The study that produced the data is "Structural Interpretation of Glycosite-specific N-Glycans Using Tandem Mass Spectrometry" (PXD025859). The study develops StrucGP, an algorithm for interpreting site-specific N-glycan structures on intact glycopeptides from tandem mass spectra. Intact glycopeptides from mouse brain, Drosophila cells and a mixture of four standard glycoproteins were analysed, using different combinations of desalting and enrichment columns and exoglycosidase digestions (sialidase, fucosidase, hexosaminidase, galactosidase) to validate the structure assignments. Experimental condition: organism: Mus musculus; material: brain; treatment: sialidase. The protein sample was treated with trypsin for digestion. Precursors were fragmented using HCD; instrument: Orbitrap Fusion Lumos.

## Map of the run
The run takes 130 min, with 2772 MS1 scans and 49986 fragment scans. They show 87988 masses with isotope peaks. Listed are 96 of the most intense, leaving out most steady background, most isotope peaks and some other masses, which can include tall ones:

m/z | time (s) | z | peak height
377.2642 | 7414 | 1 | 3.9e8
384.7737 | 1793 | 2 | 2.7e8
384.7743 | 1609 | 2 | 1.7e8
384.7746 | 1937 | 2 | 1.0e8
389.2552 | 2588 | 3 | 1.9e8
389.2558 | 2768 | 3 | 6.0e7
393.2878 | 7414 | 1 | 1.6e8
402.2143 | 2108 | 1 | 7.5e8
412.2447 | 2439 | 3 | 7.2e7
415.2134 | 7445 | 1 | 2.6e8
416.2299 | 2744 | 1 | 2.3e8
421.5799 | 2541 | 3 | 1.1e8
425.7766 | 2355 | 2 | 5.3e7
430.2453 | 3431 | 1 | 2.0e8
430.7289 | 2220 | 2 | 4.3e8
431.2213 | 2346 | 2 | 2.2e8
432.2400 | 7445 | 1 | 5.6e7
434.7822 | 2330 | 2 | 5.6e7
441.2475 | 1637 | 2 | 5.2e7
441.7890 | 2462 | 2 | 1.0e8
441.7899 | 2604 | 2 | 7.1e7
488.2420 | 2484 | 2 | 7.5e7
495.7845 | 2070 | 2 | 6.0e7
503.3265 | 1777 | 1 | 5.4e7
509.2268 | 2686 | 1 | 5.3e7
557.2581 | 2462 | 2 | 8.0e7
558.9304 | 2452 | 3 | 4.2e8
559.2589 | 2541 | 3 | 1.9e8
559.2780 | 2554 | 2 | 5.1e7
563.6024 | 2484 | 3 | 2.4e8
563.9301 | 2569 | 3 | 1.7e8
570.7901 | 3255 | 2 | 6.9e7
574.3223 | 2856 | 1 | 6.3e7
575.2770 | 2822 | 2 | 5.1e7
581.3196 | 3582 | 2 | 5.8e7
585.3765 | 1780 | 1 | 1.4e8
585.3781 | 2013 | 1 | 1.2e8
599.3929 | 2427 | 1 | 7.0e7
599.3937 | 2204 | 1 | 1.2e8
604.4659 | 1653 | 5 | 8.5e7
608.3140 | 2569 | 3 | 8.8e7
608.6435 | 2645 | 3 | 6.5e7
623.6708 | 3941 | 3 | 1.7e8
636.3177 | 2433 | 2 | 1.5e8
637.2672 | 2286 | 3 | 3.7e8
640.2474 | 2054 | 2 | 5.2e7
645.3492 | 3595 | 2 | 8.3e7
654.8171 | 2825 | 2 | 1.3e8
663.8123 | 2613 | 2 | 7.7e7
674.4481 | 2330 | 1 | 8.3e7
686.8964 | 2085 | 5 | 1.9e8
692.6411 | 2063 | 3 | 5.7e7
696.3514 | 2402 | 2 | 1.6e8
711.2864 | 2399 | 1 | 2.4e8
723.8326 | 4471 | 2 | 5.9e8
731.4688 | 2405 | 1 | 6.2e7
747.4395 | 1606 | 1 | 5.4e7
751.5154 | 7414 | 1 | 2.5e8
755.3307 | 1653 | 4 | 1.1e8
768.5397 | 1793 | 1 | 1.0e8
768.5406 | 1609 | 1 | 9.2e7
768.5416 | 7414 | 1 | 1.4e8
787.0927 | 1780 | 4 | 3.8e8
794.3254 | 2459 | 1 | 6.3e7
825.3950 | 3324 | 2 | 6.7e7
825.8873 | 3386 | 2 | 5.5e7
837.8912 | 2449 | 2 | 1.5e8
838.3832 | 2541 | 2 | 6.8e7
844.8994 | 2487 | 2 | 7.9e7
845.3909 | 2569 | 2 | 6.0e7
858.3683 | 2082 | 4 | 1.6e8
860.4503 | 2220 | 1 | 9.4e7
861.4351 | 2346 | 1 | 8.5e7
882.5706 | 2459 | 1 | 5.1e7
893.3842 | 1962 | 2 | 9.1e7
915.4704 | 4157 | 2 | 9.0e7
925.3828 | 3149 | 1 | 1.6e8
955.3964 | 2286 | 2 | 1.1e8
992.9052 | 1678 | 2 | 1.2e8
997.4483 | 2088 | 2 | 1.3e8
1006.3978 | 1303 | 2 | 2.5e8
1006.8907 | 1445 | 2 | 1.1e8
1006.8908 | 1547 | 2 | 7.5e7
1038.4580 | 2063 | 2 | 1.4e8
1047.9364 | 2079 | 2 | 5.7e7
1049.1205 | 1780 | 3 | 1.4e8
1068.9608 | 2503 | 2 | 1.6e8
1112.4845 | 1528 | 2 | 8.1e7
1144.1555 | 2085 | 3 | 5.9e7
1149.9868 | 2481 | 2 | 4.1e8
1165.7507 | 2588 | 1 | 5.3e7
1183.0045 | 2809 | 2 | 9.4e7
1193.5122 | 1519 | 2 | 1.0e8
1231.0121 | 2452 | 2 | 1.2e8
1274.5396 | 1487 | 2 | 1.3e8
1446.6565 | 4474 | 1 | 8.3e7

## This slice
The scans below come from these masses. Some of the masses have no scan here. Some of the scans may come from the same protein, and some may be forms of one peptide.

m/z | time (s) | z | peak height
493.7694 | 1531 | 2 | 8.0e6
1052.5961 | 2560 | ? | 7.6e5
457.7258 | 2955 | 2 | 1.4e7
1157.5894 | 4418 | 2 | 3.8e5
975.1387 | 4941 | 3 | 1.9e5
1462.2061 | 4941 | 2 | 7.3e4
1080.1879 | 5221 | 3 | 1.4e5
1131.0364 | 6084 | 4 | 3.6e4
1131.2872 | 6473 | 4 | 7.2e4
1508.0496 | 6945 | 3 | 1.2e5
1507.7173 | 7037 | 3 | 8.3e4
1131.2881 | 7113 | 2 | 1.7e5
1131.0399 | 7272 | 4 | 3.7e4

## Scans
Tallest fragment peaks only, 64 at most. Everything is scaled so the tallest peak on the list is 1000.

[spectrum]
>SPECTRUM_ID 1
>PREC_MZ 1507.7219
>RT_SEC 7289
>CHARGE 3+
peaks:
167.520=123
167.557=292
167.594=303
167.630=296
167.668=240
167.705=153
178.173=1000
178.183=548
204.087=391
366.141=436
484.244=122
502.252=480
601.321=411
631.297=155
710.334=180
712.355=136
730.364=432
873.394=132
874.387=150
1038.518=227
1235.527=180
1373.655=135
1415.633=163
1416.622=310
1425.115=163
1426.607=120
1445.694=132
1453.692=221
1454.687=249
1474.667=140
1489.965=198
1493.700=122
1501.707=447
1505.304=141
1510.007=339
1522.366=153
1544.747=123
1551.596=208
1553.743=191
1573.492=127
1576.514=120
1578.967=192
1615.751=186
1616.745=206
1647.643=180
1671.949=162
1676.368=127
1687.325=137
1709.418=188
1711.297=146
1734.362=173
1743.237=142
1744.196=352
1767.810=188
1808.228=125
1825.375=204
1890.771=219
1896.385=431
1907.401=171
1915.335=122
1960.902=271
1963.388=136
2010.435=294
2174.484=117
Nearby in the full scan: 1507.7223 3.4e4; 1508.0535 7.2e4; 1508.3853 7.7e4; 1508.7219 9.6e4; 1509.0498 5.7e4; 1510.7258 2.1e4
Peak assignments:
710.334  y5
873.394  y6 +Y
1415.633  y11
1615.751  y13 +SI
1896.385  y32^2
1960.902  y33^2 +E
2010.435  y34^2 +V
502.252  b5
601.321  b6 +V
730.364  b7 +E
1453.692  b26^2
1553.743  b28^2 +SI
484.244  b5-18
712.355  b7-18
1544.747  b28-18^2
1501.707  p-18^3
1616.745  y13 13C
Sequence: VSDTVVEPYNATLSVHQ(+0.98)LVENTDETYSIDNEALYDIC(+57.02)FR
Match confidence: unlikely, 20%
Not ruled out: VSDTVVEPYN(+0.98)ATLSVHQLVENTDETYSIDNEALYDIC(+57.02)FR [unlikely, 15%]; VSDTVVEPYNATLSVHQLVEN(+0.98)TDETYSIDNEALYDIC(+57.02)FR [unlikely, 10%]; something else [possible, 55%]
Positional isomers that this scan does not fully resolve.
Source protein: Tubulin beta-2A chain (Tubb2a, Q7TMM9), if the peptide is right

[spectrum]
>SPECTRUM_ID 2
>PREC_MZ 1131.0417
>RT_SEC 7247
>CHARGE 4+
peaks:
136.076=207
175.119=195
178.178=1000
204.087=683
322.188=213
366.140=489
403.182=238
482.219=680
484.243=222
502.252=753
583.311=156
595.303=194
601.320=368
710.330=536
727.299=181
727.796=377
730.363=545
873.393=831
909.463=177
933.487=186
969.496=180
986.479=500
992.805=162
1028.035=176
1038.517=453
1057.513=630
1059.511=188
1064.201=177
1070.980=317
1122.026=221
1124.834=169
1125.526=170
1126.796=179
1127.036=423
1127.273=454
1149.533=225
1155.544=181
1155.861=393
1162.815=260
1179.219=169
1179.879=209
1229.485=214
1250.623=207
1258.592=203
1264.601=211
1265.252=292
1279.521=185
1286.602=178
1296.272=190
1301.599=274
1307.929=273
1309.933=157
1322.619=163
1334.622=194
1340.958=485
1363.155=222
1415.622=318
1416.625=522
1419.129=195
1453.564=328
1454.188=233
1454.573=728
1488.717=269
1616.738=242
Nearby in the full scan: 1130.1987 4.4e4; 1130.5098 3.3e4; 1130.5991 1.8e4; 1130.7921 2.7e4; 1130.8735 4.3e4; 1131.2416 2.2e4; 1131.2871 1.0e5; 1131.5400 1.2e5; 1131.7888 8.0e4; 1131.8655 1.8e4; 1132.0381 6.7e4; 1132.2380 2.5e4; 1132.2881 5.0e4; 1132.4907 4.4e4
Peak assignments:
175.119  y1 +R
322.188  y2 +F
482.219  y3 +C(+57.02)
595.303  y4 +I
710.330  y5 +D
873.393  y6 +Y
986.479  y7 +L
1057.513  y8 +A
1416.625  y11 +DN(+0.98)E
1616.738  y13 +SI
403.182  b4
502.252  b5 +V
601.320  b6 +V
730.363  b7 +E
484.243  b5-18
583.311  b6-18
1258.592  b12-18
1363.155  b25-17^2
136.076  imm. Y
Sequence: VSDTVVEPYNATLSVHQLVENTDETYSIDN(+0.98)EALYDIC(+57.02)FR
Match confidence: possible, 45%
Not ruled out: VSDTVVEPYNATLSVHQLVENTDETYSIDNEALYDIC(+57.02)FR selected as M+1 [unlikely, 35%]; something else [unlikely, 20%]
Source protein: Tubulin beta-2A chain (Tubb2a, Q7TMM9)

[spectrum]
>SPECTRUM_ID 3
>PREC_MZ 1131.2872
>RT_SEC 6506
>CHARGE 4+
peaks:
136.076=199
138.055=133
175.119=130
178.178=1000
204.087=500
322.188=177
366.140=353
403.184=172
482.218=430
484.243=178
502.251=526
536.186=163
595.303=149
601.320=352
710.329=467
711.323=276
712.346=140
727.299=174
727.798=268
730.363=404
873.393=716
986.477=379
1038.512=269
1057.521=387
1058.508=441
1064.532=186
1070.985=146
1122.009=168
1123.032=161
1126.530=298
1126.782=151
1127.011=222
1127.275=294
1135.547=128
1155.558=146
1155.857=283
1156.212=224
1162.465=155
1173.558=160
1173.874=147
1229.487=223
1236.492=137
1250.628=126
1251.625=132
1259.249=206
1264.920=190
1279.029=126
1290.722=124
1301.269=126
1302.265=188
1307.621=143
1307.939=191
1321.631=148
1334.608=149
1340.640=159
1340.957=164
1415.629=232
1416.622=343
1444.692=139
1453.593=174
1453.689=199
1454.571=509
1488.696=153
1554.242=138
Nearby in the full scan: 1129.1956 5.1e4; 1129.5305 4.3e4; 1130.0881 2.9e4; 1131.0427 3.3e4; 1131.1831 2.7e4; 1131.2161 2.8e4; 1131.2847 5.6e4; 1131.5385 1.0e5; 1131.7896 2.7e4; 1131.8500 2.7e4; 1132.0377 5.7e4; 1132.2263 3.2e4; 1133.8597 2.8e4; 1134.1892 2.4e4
Peak assignments:
175.119  y1 +R
322.188  y2 +F
482.218  y3 +C(+57.02)
595.303  y4 +I
710.329  y5 +D
873.393  y6 +Y
986.477  y7 +L
1057.521  y8 +A
1415.629  y11 +DNE
403.184  b4
502.251  b5 +V
601.320  b6 +V
730.363  b7 +E
1321.631  b24^2
1453.689  b26^2 +TY
484.243  b5-18
712.346  b7-18
1444.692  b26-18^2
1488.696  b27-17^2
1126.530  p-18^4
1126.782  p-17^4
136.076  imm. Y
1416.622  y11 13C
Sequence: VSDTVVEPYNATLSVHQLVEN(+0.98)TDETYSIDNEALYDIC(+57.02)FR selected as M+1
Match confidence: likely, 75%
Not ruled out: VSDTVVEPYNATLSVHQLVENTDETYSIDN(+0.98)EALYDIC(+57.02)FR selected as M+1 [unlikely, 5%]; something else [unlikely, 20%]
Source protein: Tubulin beta-2A chain (Tubb2a, Q7TMM9), if the peptide is right

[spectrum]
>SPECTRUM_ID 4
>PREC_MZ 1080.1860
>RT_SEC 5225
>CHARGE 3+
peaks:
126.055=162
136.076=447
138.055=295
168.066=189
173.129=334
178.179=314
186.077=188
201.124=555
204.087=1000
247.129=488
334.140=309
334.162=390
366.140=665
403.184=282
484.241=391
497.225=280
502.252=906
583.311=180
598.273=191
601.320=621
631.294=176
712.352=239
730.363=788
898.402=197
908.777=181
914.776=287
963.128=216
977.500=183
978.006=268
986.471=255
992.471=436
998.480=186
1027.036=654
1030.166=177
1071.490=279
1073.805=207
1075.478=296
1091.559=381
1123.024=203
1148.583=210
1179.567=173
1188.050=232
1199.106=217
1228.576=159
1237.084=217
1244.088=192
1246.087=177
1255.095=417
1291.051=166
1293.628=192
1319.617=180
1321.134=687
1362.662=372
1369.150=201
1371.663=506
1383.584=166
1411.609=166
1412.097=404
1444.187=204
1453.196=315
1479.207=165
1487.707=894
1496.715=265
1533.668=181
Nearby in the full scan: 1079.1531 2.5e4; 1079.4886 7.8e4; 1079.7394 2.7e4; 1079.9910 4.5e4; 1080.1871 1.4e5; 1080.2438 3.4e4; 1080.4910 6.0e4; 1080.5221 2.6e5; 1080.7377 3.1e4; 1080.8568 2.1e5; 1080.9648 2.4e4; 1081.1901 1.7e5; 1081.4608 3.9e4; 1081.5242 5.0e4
Peak assignments:
247.129  y2 +ID
334.162  y3 +S
497.225  y4 +Y
598.273  y5 +T
1255.095  y22^2
1319.617  y23^2 +E
1369.150  y24^2 +V
403.184  b4
502.252  b5 +V
601.320  b6 +V
730.363  b7 +E
977.500  b18^2
1027.036  b19^2 +V
1091.559  b20^2 +E
1148.583  b21^2 +N
1199.106  b22^2 +T
1321.134  b24^2 +DE
1371.663  b25^2 +T
1453.196  b26^2 +Y
1496.715  b27^2 +S
1246.087  y22-18^2
484.241  b5-18
583.311  b6-18
712.352  b7-18
1362.662  b25-18^2
1444.187  b26-18^2
1487.707  b27-18^2
173.129  internal TV-28
201.124  internal TV
136.076  imm. Y
978.006  b18^2 13C
Sequence: VSDTVVEPYNATLSVHQLVENTDETYSID
Match confidence: probable, 90%
Source protein: Tubulin beta-2A chain (Tubb2a, Q7TMM9)

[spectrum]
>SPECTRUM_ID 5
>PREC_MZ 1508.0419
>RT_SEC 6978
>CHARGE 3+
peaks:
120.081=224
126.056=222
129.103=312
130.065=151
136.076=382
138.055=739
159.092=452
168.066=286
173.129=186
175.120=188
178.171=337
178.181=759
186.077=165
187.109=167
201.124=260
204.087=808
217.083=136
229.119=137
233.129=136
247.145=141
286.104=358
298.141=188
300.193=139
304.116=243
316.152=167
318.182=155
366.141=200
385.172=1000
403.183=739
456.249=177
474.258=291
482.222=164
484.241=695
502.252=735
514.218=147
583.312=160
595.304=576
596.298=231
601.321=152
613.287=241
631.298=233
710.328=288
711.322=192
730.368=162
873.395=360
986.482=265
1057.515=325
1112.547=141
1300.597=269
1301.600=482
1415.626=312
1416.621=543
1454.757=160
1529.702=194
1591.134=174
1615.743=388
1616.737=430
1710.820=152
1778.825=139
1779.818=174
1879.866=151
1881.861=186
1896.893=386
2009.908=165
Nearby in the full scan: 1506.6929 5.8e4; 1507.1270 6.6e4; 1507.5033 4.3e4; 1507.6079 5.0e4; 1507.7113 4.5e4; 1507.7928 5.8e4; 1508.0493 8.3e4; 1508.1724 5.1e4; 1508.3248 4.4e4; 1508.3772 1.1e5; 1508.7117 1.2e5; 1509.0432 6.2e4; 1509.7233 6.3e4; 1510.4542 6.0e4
Peak assignments:
175.120  y1 +R
482.222  y3 +C(+57.02)F
595.304  y4 +I
710.328  y5 +D
873.395  y6 +Y
986.482  y7 +L
1057.515  y8 +A
1301.600  y10 +N(+0.98)E
1416.621  y11 +D
1529.702  y12 +I
1616.737  y13 +S
1779.818  y14 +Y
2009.908  y16 +ET
1896.893  y32^2
187.109  b2 +VS
403.183  b4 +DT
502.252  b5 +V
601.321  b6 +V
730.368  b7 +E
385.172  b4-18
484.241  b5-18
583.312  b6-18
474.258  a5
173.129  internal TV-28
201.124  internal TV
217.083  internal DT
229.119  internal VE
286.104  internal SDT-18
298.141  internal DTV-18
300.193  internal TVV
304.116  internal SDT
316.152  internal DTV
456.249  internal LVEN
120.081  imm. F
136.076  imm. Y
Sequence: VSDTVVEPYNATLSVHQ(+0.98)LVENTDETYSIDN(+0.98)EALYDIC(+57.02)FR
Match confidence: unlikely, 35%
Not ruled out: VSDTVVEPYNATLSVHQLVEN(+0.98)TDETYSIDN(+0.98)EALYDIC(+57.02)FR [unlikely, 20%]; VSDTVVEPYN(+0.98)ATLSVHQLVENTDETYSIDN(+0.98)EALYDIC(+57.02)FR [unlikely, 20%]; VSDTVVEPYNATLSVHQLVENTDETYSIDN(+0.98)EALYDIC(+57.02)FR selected as M+1 [unlikely, 10%]; something else [unlikely, 15%]
Source protein: Tubulin beta-2A chain (Tubb2a, Q7TMM9), if the peptide is right

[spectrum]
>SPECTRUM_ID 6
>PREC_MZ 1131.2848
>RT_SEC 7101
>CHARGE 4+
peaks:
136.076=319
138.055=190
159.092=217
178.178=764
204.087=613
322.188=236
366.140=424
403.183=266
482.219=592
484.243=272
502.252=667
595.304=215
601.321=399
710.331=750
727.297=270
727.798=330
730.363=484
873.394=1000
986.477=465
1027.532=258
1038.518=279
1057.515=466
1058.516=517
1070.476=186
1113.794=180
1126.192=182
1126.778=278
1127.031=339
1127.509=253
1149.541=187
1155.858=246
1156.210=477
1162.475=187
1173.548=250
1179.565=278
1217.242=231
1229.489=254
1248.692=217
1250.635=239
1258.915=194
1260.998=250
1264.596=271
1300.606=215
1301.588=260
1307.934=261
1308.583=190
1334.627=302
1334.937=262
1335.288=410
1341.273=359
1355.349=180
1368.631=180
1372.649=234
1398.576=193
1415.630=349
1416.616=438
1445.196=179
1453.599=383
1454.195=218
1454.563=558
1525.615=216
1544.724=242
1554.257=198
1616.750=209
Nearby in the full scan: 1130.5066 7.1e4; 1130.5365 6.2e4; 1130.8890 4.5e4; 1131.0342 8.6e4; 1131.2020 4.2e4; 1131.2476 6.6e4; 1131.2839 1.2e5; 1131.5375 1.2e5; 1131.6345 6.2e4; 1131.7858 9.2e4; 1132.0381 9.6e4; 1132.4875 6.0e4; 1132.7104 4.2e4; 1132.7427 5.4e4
Peak assignments:
322.188  y2 +FR
482.219  y3 +C(+57.02)
595.304  y4 +I
710.331  y5 +D
873.394  y6 +Y
986.477  y7 +L
1057.515  y8 +A
1300.606  y10 +NE
1415.630  y11 +D
1264.596  y32^3
403.183  b4
502.252  b5 +V
601.321  b6 +V
730.363  b7 +E
1027.532  b19^2
484.243  b5-18
1126.778  p-17^4
136.076  imm. Y
1058.516  y8 13C
1127.031  p-17^4 13C
Sequence: VSDTVVEPYN(+0.98)ATLSVHQLVENTDETYSIDNEALYDIC(+57.02)FR selected as M+1
Match confidence: unlikely, 30%
Not ruled out: VSDTVVEPYNATLSVHQ(+0.98)LVENTDETYSIDN(+0.98)EALYDIC(+57.02)FR [unlikely, 20%]; VSDTVVEPYN(+0.98)ATLSVHQLVENTDETYSIDN(+0.98)EALYDIC(+57.02)FR [unlikely, 15%]; VSDTVVEPYNATLSVHQLVEN(+0.98)TDETYSIDNEALYDIC(+57.02)FR selected as M+1 [unlikely, 10%]; something else [unlikely, 25%]
Source protein: Tubulin beta-2A chain (Tubb2a, Q7TMM9), if the peptide is right

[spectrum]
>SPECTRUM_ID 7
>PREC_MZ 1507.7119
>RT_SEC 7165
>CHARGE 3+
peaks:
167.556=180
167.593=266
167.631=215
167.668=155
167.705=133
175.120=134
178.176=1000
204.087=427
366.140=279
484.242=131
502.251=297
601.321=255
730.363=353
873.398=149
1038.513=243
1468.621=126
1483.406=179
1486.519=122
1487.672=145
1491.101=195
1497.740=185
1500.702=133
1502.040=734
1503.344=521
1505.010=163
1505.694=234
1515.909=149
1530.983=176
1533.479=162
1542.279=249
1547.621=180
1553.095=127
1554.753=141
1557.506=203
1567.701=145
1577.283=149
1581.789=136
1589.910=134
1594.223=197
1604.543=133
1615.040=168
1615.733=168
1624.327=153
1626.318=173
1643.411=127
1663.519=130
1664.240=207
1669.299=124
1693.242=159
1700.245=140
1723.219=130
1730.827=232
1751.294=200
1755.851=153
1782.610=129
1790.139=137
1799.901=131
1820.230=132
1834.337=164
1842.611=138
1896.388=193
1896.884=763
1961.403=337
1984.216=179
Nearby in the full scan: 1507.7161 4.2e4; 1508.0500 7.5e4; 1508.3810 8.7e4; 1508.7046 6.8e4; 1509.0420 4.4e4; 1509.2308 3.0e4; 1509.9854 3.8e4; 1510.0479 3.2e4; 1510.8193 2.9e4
Peak assignments:
175.120  y1 +R
873.398  y6
1615.733  y13
1896.388  y32^2
502.251  b5
601.321  b6 +V
730.363  b7 +E
484.242  b5-18
1502.040  p-17^3
1896.884  y32^2 13C
Sequence: VSDTVVEPYNATLSVHQ(+0.98)LVENTDETYSIDNEALYDIC(+57.02)FR
Match confidence: unlikely, 25%
Not ruled out: VSDTVVEPYN(+0.98)ATLSVHQLVENTDETYSIDNEALYDIC(+57.02)FR [unlikely, 15%]; VSDTVVEPYNATLSVHQLVEN(+0.98)TDETYSIDNEALYDIC(+57.02)FR [unlikely, 15%]; something else [possible, 45%]
Positional isomers that this scan does not fully resolve.
Source protein: Tubulin beta-2A chain (Tubb2a, Q7TMM9), if the peptide is right

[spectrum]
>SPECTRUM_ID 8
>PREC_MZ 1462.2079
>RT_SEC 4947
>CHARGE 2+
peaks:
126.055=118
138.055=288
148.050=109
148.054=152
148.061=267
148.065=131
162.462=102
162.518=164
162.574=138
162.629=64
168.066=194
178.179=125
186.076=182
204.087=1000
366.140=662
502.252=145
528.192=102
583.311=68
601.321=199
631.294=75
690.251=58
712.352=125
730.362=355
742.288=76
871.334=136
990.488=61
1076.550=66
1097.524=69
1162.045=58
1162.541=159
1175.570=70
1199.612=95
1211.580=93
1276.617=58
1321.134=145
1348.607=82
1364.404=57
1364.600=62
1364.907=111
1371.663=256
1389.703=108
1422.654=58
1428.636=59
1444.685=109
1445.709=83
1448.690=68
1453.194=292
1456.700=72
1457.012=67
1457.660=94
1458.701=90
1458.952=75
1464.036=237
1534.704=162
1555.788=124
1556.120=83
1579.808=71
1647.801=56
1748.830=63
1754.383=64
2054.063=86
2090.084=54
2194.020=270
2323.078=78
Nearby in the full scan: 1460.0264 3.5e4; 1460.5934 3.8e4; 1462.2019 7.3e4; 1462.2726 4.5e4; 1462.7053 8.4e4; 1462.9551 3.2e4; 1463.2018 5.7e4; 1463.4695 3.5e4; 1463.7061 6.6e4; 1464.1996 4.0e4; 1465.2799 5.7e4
Compared with scan 4, the neutral mass is about 315.13 Da lighter. Shared peaks include that scan's b5, b6, b7, b24^2 and b25^2. Moved by the same mass, divided by the ion's charge: that scan's y22^2 to 1097.524 (y19^2 here), y23^2 to 1162.045 (y20^2 here), y24^2 to 1211.580 (y21^2 here).
Peak assignments:
742.288  y6
871.334  y7 +E
1348.607  y11
1534.704  y13 +SV
1647.801  y14 +L
1748.830  y15 +T
2194.020  y19
1097.524  y19^2
2323.078  y20 +E
1162.045  y20^2
1211.580  y21^2 +V
502.252  b5
601.321  b6 +V
730.362  b7 +E
990.488  b9 +PY
1175.570  b11 +NA
1276.617  b12 +T
1389.703  b13 +L
1321.134  b24^2
1371.663  b25^2 +T
583.311  b6-18
712.352  b7-18
1458.701  b14-18
1453.194  p-18^2
Sequence: VSDTVVEPYNATLSVHQLVENTDETY
Match confidence: probable, 90%
Source protein: Tubulin beta-2A chain (Tubb2a, Q7TMM9) (or a close relative)

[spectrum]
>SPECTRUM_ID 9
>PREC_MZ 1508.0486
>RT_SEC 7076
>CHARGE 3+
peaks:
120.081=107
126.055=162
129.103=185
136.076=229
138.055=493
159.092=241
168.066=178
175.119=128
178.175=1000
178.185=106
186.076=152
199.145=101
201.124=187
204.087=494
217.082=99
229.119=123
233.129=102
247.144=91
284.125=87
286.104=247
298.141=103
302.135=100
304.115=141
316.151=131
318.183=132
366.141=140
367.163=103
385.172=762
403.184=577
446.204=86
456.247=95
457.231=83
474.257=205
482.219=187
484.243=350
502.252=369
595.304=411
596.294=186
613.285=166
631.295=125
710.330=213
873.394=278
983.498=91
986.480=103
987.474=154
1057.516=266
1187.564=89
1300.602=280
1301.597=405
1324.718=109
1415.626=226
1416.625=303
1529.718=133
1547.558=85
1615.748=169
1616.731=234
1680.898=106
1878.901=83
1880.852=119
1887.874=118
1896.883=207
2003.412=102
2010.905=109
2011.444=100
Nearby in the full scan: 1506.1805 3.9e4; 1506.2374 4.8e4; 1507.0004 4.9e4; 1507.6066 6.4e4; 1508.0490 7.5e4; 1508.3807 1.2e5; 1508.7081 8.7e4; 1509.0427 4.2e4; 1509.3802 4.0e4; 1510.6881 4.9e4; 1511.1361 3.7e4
Peak assignments:
175.119  y1 +R
482.219  y3 +C(+57.02)F
595.304  y4 +I
710.330  y5 +D
873.394  y6 +Y
986.480  y7 +L
1057.516  y8 +A
1301.597  y10 +N(+0.98)E
1416.625  y11 +D
1616.731  y13 +SI
1880.852  y15 +TY
302.135  b3 +VSD
403.184  b4 +T
502.252  b5 +V
1887.874  y32-17^2
284.125  b3-18
385.172  b4-18
484.243  b5-18
2011.444  b36-18^2
474.257  a5
199.145  internal VV
201.124  internal TV
217.082  internal DT
229.119  internal VE
286.104  internal SDT-18
298.141  internal DTV-18
304.115  internal SDT
316.151  internal DTV
446.204  internal PYNA
456.247  internal LVEN
120.081  imm. F
136.076  imm. Y
Sequence: VSDTVVEPYNATLSVHQLVENTDETYSIDN(+0.98)EALYDIC(+57.02)FR selected as M+1
Match confidence: possible, 50%
Not ruled out: VSDTVVEPYNATLSVHQ(+0.98)LVENTDETYSIDN(+0.98)EALYDIC(+57.02)FR [unlikely, 15%]; VSDTVVEPYN(+0.98)ATLSVHQLVENTDETYSIDN(+0.98)EALYDIC(+57.02)FR [unlikely, 10%]; VSDTVVEPYNATLSVHQLVEN(+0.98)TDETYSIDN(+0.98)EALYDIC(+57.02)FR [unlikely, 10%]; something else [unlikely, 15%]
Source protein: Tubulin beta-2A chain (Tubb2a, Q7TMM9), if the peptide is right

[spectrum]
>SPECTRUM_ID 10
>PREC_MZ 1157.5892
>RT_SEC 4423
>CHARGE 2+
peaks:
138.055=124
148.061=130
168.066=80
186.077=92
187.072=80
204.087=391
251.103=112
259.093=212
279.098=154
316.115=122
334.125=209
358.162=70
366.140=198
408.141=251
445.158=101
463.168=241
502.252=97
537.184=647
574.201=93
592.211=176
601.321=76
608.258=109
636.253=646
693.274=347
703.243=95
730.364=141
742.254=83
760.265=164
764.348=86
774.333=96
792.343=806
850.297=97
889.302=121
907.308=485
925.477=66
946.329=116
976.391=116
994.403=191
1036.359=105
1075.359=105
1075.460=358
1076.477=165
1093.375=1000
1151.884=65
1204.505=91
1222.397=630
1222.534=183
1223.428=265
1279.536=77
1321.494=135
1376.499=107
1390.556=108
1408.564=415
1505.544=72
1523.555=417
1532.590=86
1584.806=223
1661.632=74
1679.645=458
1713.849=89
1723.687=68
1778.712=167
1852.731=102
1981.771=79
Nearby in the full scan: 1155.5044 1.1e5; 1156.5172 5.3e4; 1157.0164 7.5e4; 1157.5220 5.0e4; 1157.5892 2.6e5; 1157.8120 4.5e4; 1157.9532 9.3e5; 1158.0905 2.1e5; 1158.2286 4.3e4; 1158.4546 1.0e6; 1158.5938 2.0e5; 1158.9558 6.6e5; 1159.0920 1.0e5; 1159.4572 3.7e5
Peak assignments:
925.477  y8
1584.806  y14
1713.849  y15 +E
502.252  b5
601.321  b6 +V
730.364  b7 +E
Sequence: VSDTVVEPYNATLSVHQLVEN
Match confidence: possible, 45%
Not ruled out: something else [possible, 55%]
Source protein: Tubulin beta-2A chain (Tubb2a, Q7TMM9) (or a close relative), if the peptide is right

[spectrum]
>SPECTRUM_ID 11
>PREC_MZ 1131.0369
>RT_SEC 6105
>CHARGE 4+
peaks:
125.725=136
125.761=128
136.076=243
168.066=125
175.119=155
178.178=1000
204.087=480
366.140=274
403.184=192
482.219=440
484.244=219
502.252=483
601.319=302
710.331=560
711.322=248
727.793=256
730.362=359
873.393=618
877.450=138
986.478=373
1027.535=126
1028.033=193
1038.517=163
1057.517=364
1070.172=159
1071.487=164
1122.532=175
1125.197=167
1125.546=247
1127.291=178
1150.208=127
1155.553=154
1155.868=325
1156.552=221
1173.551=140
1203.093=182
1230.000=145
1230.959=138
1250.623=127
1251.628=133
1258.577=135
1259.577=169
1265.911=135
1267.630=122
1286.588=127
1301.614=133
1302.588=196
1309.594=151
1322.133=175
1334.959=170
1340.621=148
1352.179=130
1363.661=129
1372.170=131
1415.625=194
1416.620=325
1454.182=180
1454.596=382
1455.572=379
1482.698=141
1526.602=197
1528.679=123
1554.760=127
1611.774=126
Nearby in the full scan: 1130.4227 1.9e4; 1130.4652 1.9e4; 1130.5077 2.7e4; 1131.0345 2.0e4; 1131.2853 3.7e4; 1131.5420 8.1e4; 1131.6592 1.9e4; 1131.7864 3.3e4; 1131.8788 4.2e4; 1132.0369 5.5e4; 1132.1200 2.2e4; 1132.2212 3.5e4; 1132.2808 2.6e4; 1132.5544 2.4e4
Peak assignments:
175.119  y1 +R
482.219  y3 +C(+57.02)F
710.331  y5 +DI
873.393  y6 +Y
986.478  y7 +L
1057.517  y8 +A
1415.625  y11 +DNE
1340.621  y22^2
403.184  b4
502.252  b5 +V
601.319  b6 +V
730.362  b7 +E
1027.535  b19^2
484.244  b5-18
1259.577  b12-18
136.076  imm. Y
1028.033  b19^2 13C
1416.620  y11 13C
Sequence: VSDTVVEPYN(+0.98)ATLSVHQLVENTDETYSIDNEALYDIC(+57.02)FR
Match confidence: possible, 40%
Not ruled out: VSDTVVEPYNATLSVHQ(+0.98)LVENTDETYSIDNEALYDIC(+57.02)FR [unlikely, 25%]; VSDTVVEPYNATLSVHQLVENTDETYSIDNEALYDIC(+57.02)FR selected as M+1 [unlikely, 15%]; VSDTVVEPYNATLSVHQLVEN(+0.98)TDETYSIDNEALYDIC(+57.02)FR [unlikely, 5%]; something else [unlikely, 15%]
Source protein: Tubulin beta-2A chain (Tubb2a, Q7TMM9), if the peptide is right

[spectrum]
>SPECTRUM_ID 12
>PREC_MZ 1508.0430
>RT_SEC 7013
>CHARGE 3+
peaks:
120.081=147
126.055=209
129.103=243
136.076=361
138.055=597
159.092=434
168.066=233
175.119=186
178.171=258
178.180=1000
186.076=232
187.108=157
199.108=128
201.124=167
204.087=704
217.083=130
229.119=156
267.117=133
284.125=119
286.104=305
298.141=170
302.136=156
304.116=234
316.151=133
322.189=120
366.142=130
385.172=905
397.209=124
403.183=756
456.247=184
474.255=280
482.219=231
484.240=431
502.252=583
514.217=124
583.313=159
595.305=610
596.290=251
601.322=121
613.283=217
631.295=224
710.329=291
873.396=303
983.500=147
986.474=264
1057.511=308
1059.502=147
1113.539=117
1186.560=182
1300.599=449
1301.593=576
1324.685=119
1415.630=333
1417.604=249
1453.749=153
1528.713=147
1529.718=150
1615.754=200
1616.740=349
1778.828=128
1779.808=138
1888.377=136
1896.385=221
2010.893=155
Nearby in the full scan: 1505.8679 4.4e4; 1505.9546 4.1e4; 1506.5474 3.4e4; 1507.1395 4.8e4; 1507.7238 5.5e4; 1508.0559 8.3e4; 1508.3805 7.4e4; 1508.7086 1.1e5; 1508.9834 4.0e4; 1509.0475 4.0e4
Peak assignments:
175.119  y1 +R
322.189  y2 +F
482.219  y3 +C(+57.02)
595.305  y4 +I
710.329  y5 +D
873.396  y6 +Y
986.474  y7 +L
1057.511  y8 +A
1186.560  y9 +E
1300.599  y10 +N
1415.630  y11 +D
1528.713  y12 +I
1615.754  y13 +S
1778.828  y14 +Y
1896.385  y32^2
187.108  b2 +VS
302.136  b3 +D
403.183  b4 +T
502.252  b5 +V
601.322  b6 +V
284.125  b3-18
385.172  b4-18
484.240  b5-18
583.313  b6-18
474.255  a5
201.124  internal TV
217.083  internal DT
229.119  internal VE
286.104  internal SDT-18
298.141  internal DTV-18
304.116  internal SDT
316.151  internal DTV
120.081  imm. F
136.076  imm. Y
1301.593  y10 13C
1529.718  y12 13C
Sequence: VSDTVVEPYNATLSVHQLVEN(+0.98)TDETYSIDNEALYDIC(+57.02)FR selected as M+1
Match confidence: likely, 65%
Not ruled out: VSDTVVEPYNATLSVHQ(+0.98)LVENTDETYSIDNEALYDIC(+57.02)FR selected as M+1 [unlikely, 20%]; something else [unlikely, 15%]
Source protein: Tubulin beta-2A chain (Tubb2a, Q7TMM9)

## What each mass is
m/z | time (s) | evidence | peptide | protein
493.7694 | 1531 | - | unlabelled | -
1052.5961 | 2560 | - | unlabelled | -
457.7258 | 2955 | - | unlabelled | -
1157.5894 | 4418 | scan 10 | VSDTVVEPYNATLSVHQLVEN (only a guess) | Tubb2a (or a close relative), if the peptide is right
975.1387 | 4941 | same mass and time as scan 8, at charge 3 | VSDTVVEPYNATLSVHQLVENTDETY | Tubb2a (or a close relative)
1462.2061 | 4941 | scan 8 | VSDTVVEPYNATLSVHQLVENTDETY | Tubb2a (or a close relative)
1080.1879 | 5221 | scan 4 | VSDTVVEPYNATLSVHQLVENTDETYSID | Tubb2a
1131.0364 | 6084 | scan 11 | VSDTVVEPYN(+0.98)ATLSVHQLVENTDETYSIDNEALYDIC(+57.02)FR (only a guess) | Tubb2a, if the peptide is right
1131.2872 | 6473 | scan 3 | VSDTVVEPYNATLSVHQLVEN(+0.98)TDETYSIDNEALYDIC(+57.02)FR selected as M+1 (uncertain) | Tubb2a, if the peptide is right
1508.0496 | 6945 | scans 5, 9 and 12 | VSDTVVEPYNATLSVHQLVEN(+0.98)TDETYSIDNEALYDIC(+57.02)FR selected as M+1 (uncertain) | Tubb2a
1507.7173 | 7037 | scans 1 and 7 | VSDTVVEPYNATLSVHQ(+0.98)LVENTDETYSIDNEALYDIC(+57.02)FR (only a guess) | Tubb2a, if the peptide is right
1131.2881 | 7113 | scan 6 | VSDTVVEPYN(+0.98)ATLSVHQLVENTDETYSIDNEALYDIC(+57.02)FR selected as M+1 (only a guess) | Tubb2a, if the peptide is right
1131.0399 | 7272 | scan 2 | VSDTVVEPYNATLSVHQLVENTDETYSIDN(+0.98)EALYDIC(+57.02)FR (modification uncertain) | Tubb2a

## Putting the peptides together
- Scans 2, 4, 8 and 12: 3 peptides of Tubulin beta-2A chain (Tubb2a, Q7TMM9). These scans cover residues 175-213 of its 445 residues. 1 of the peptides could also come from a close relative. Scans 1, 3, 5, 6, 7, 9, 10 and 11 may belong here too.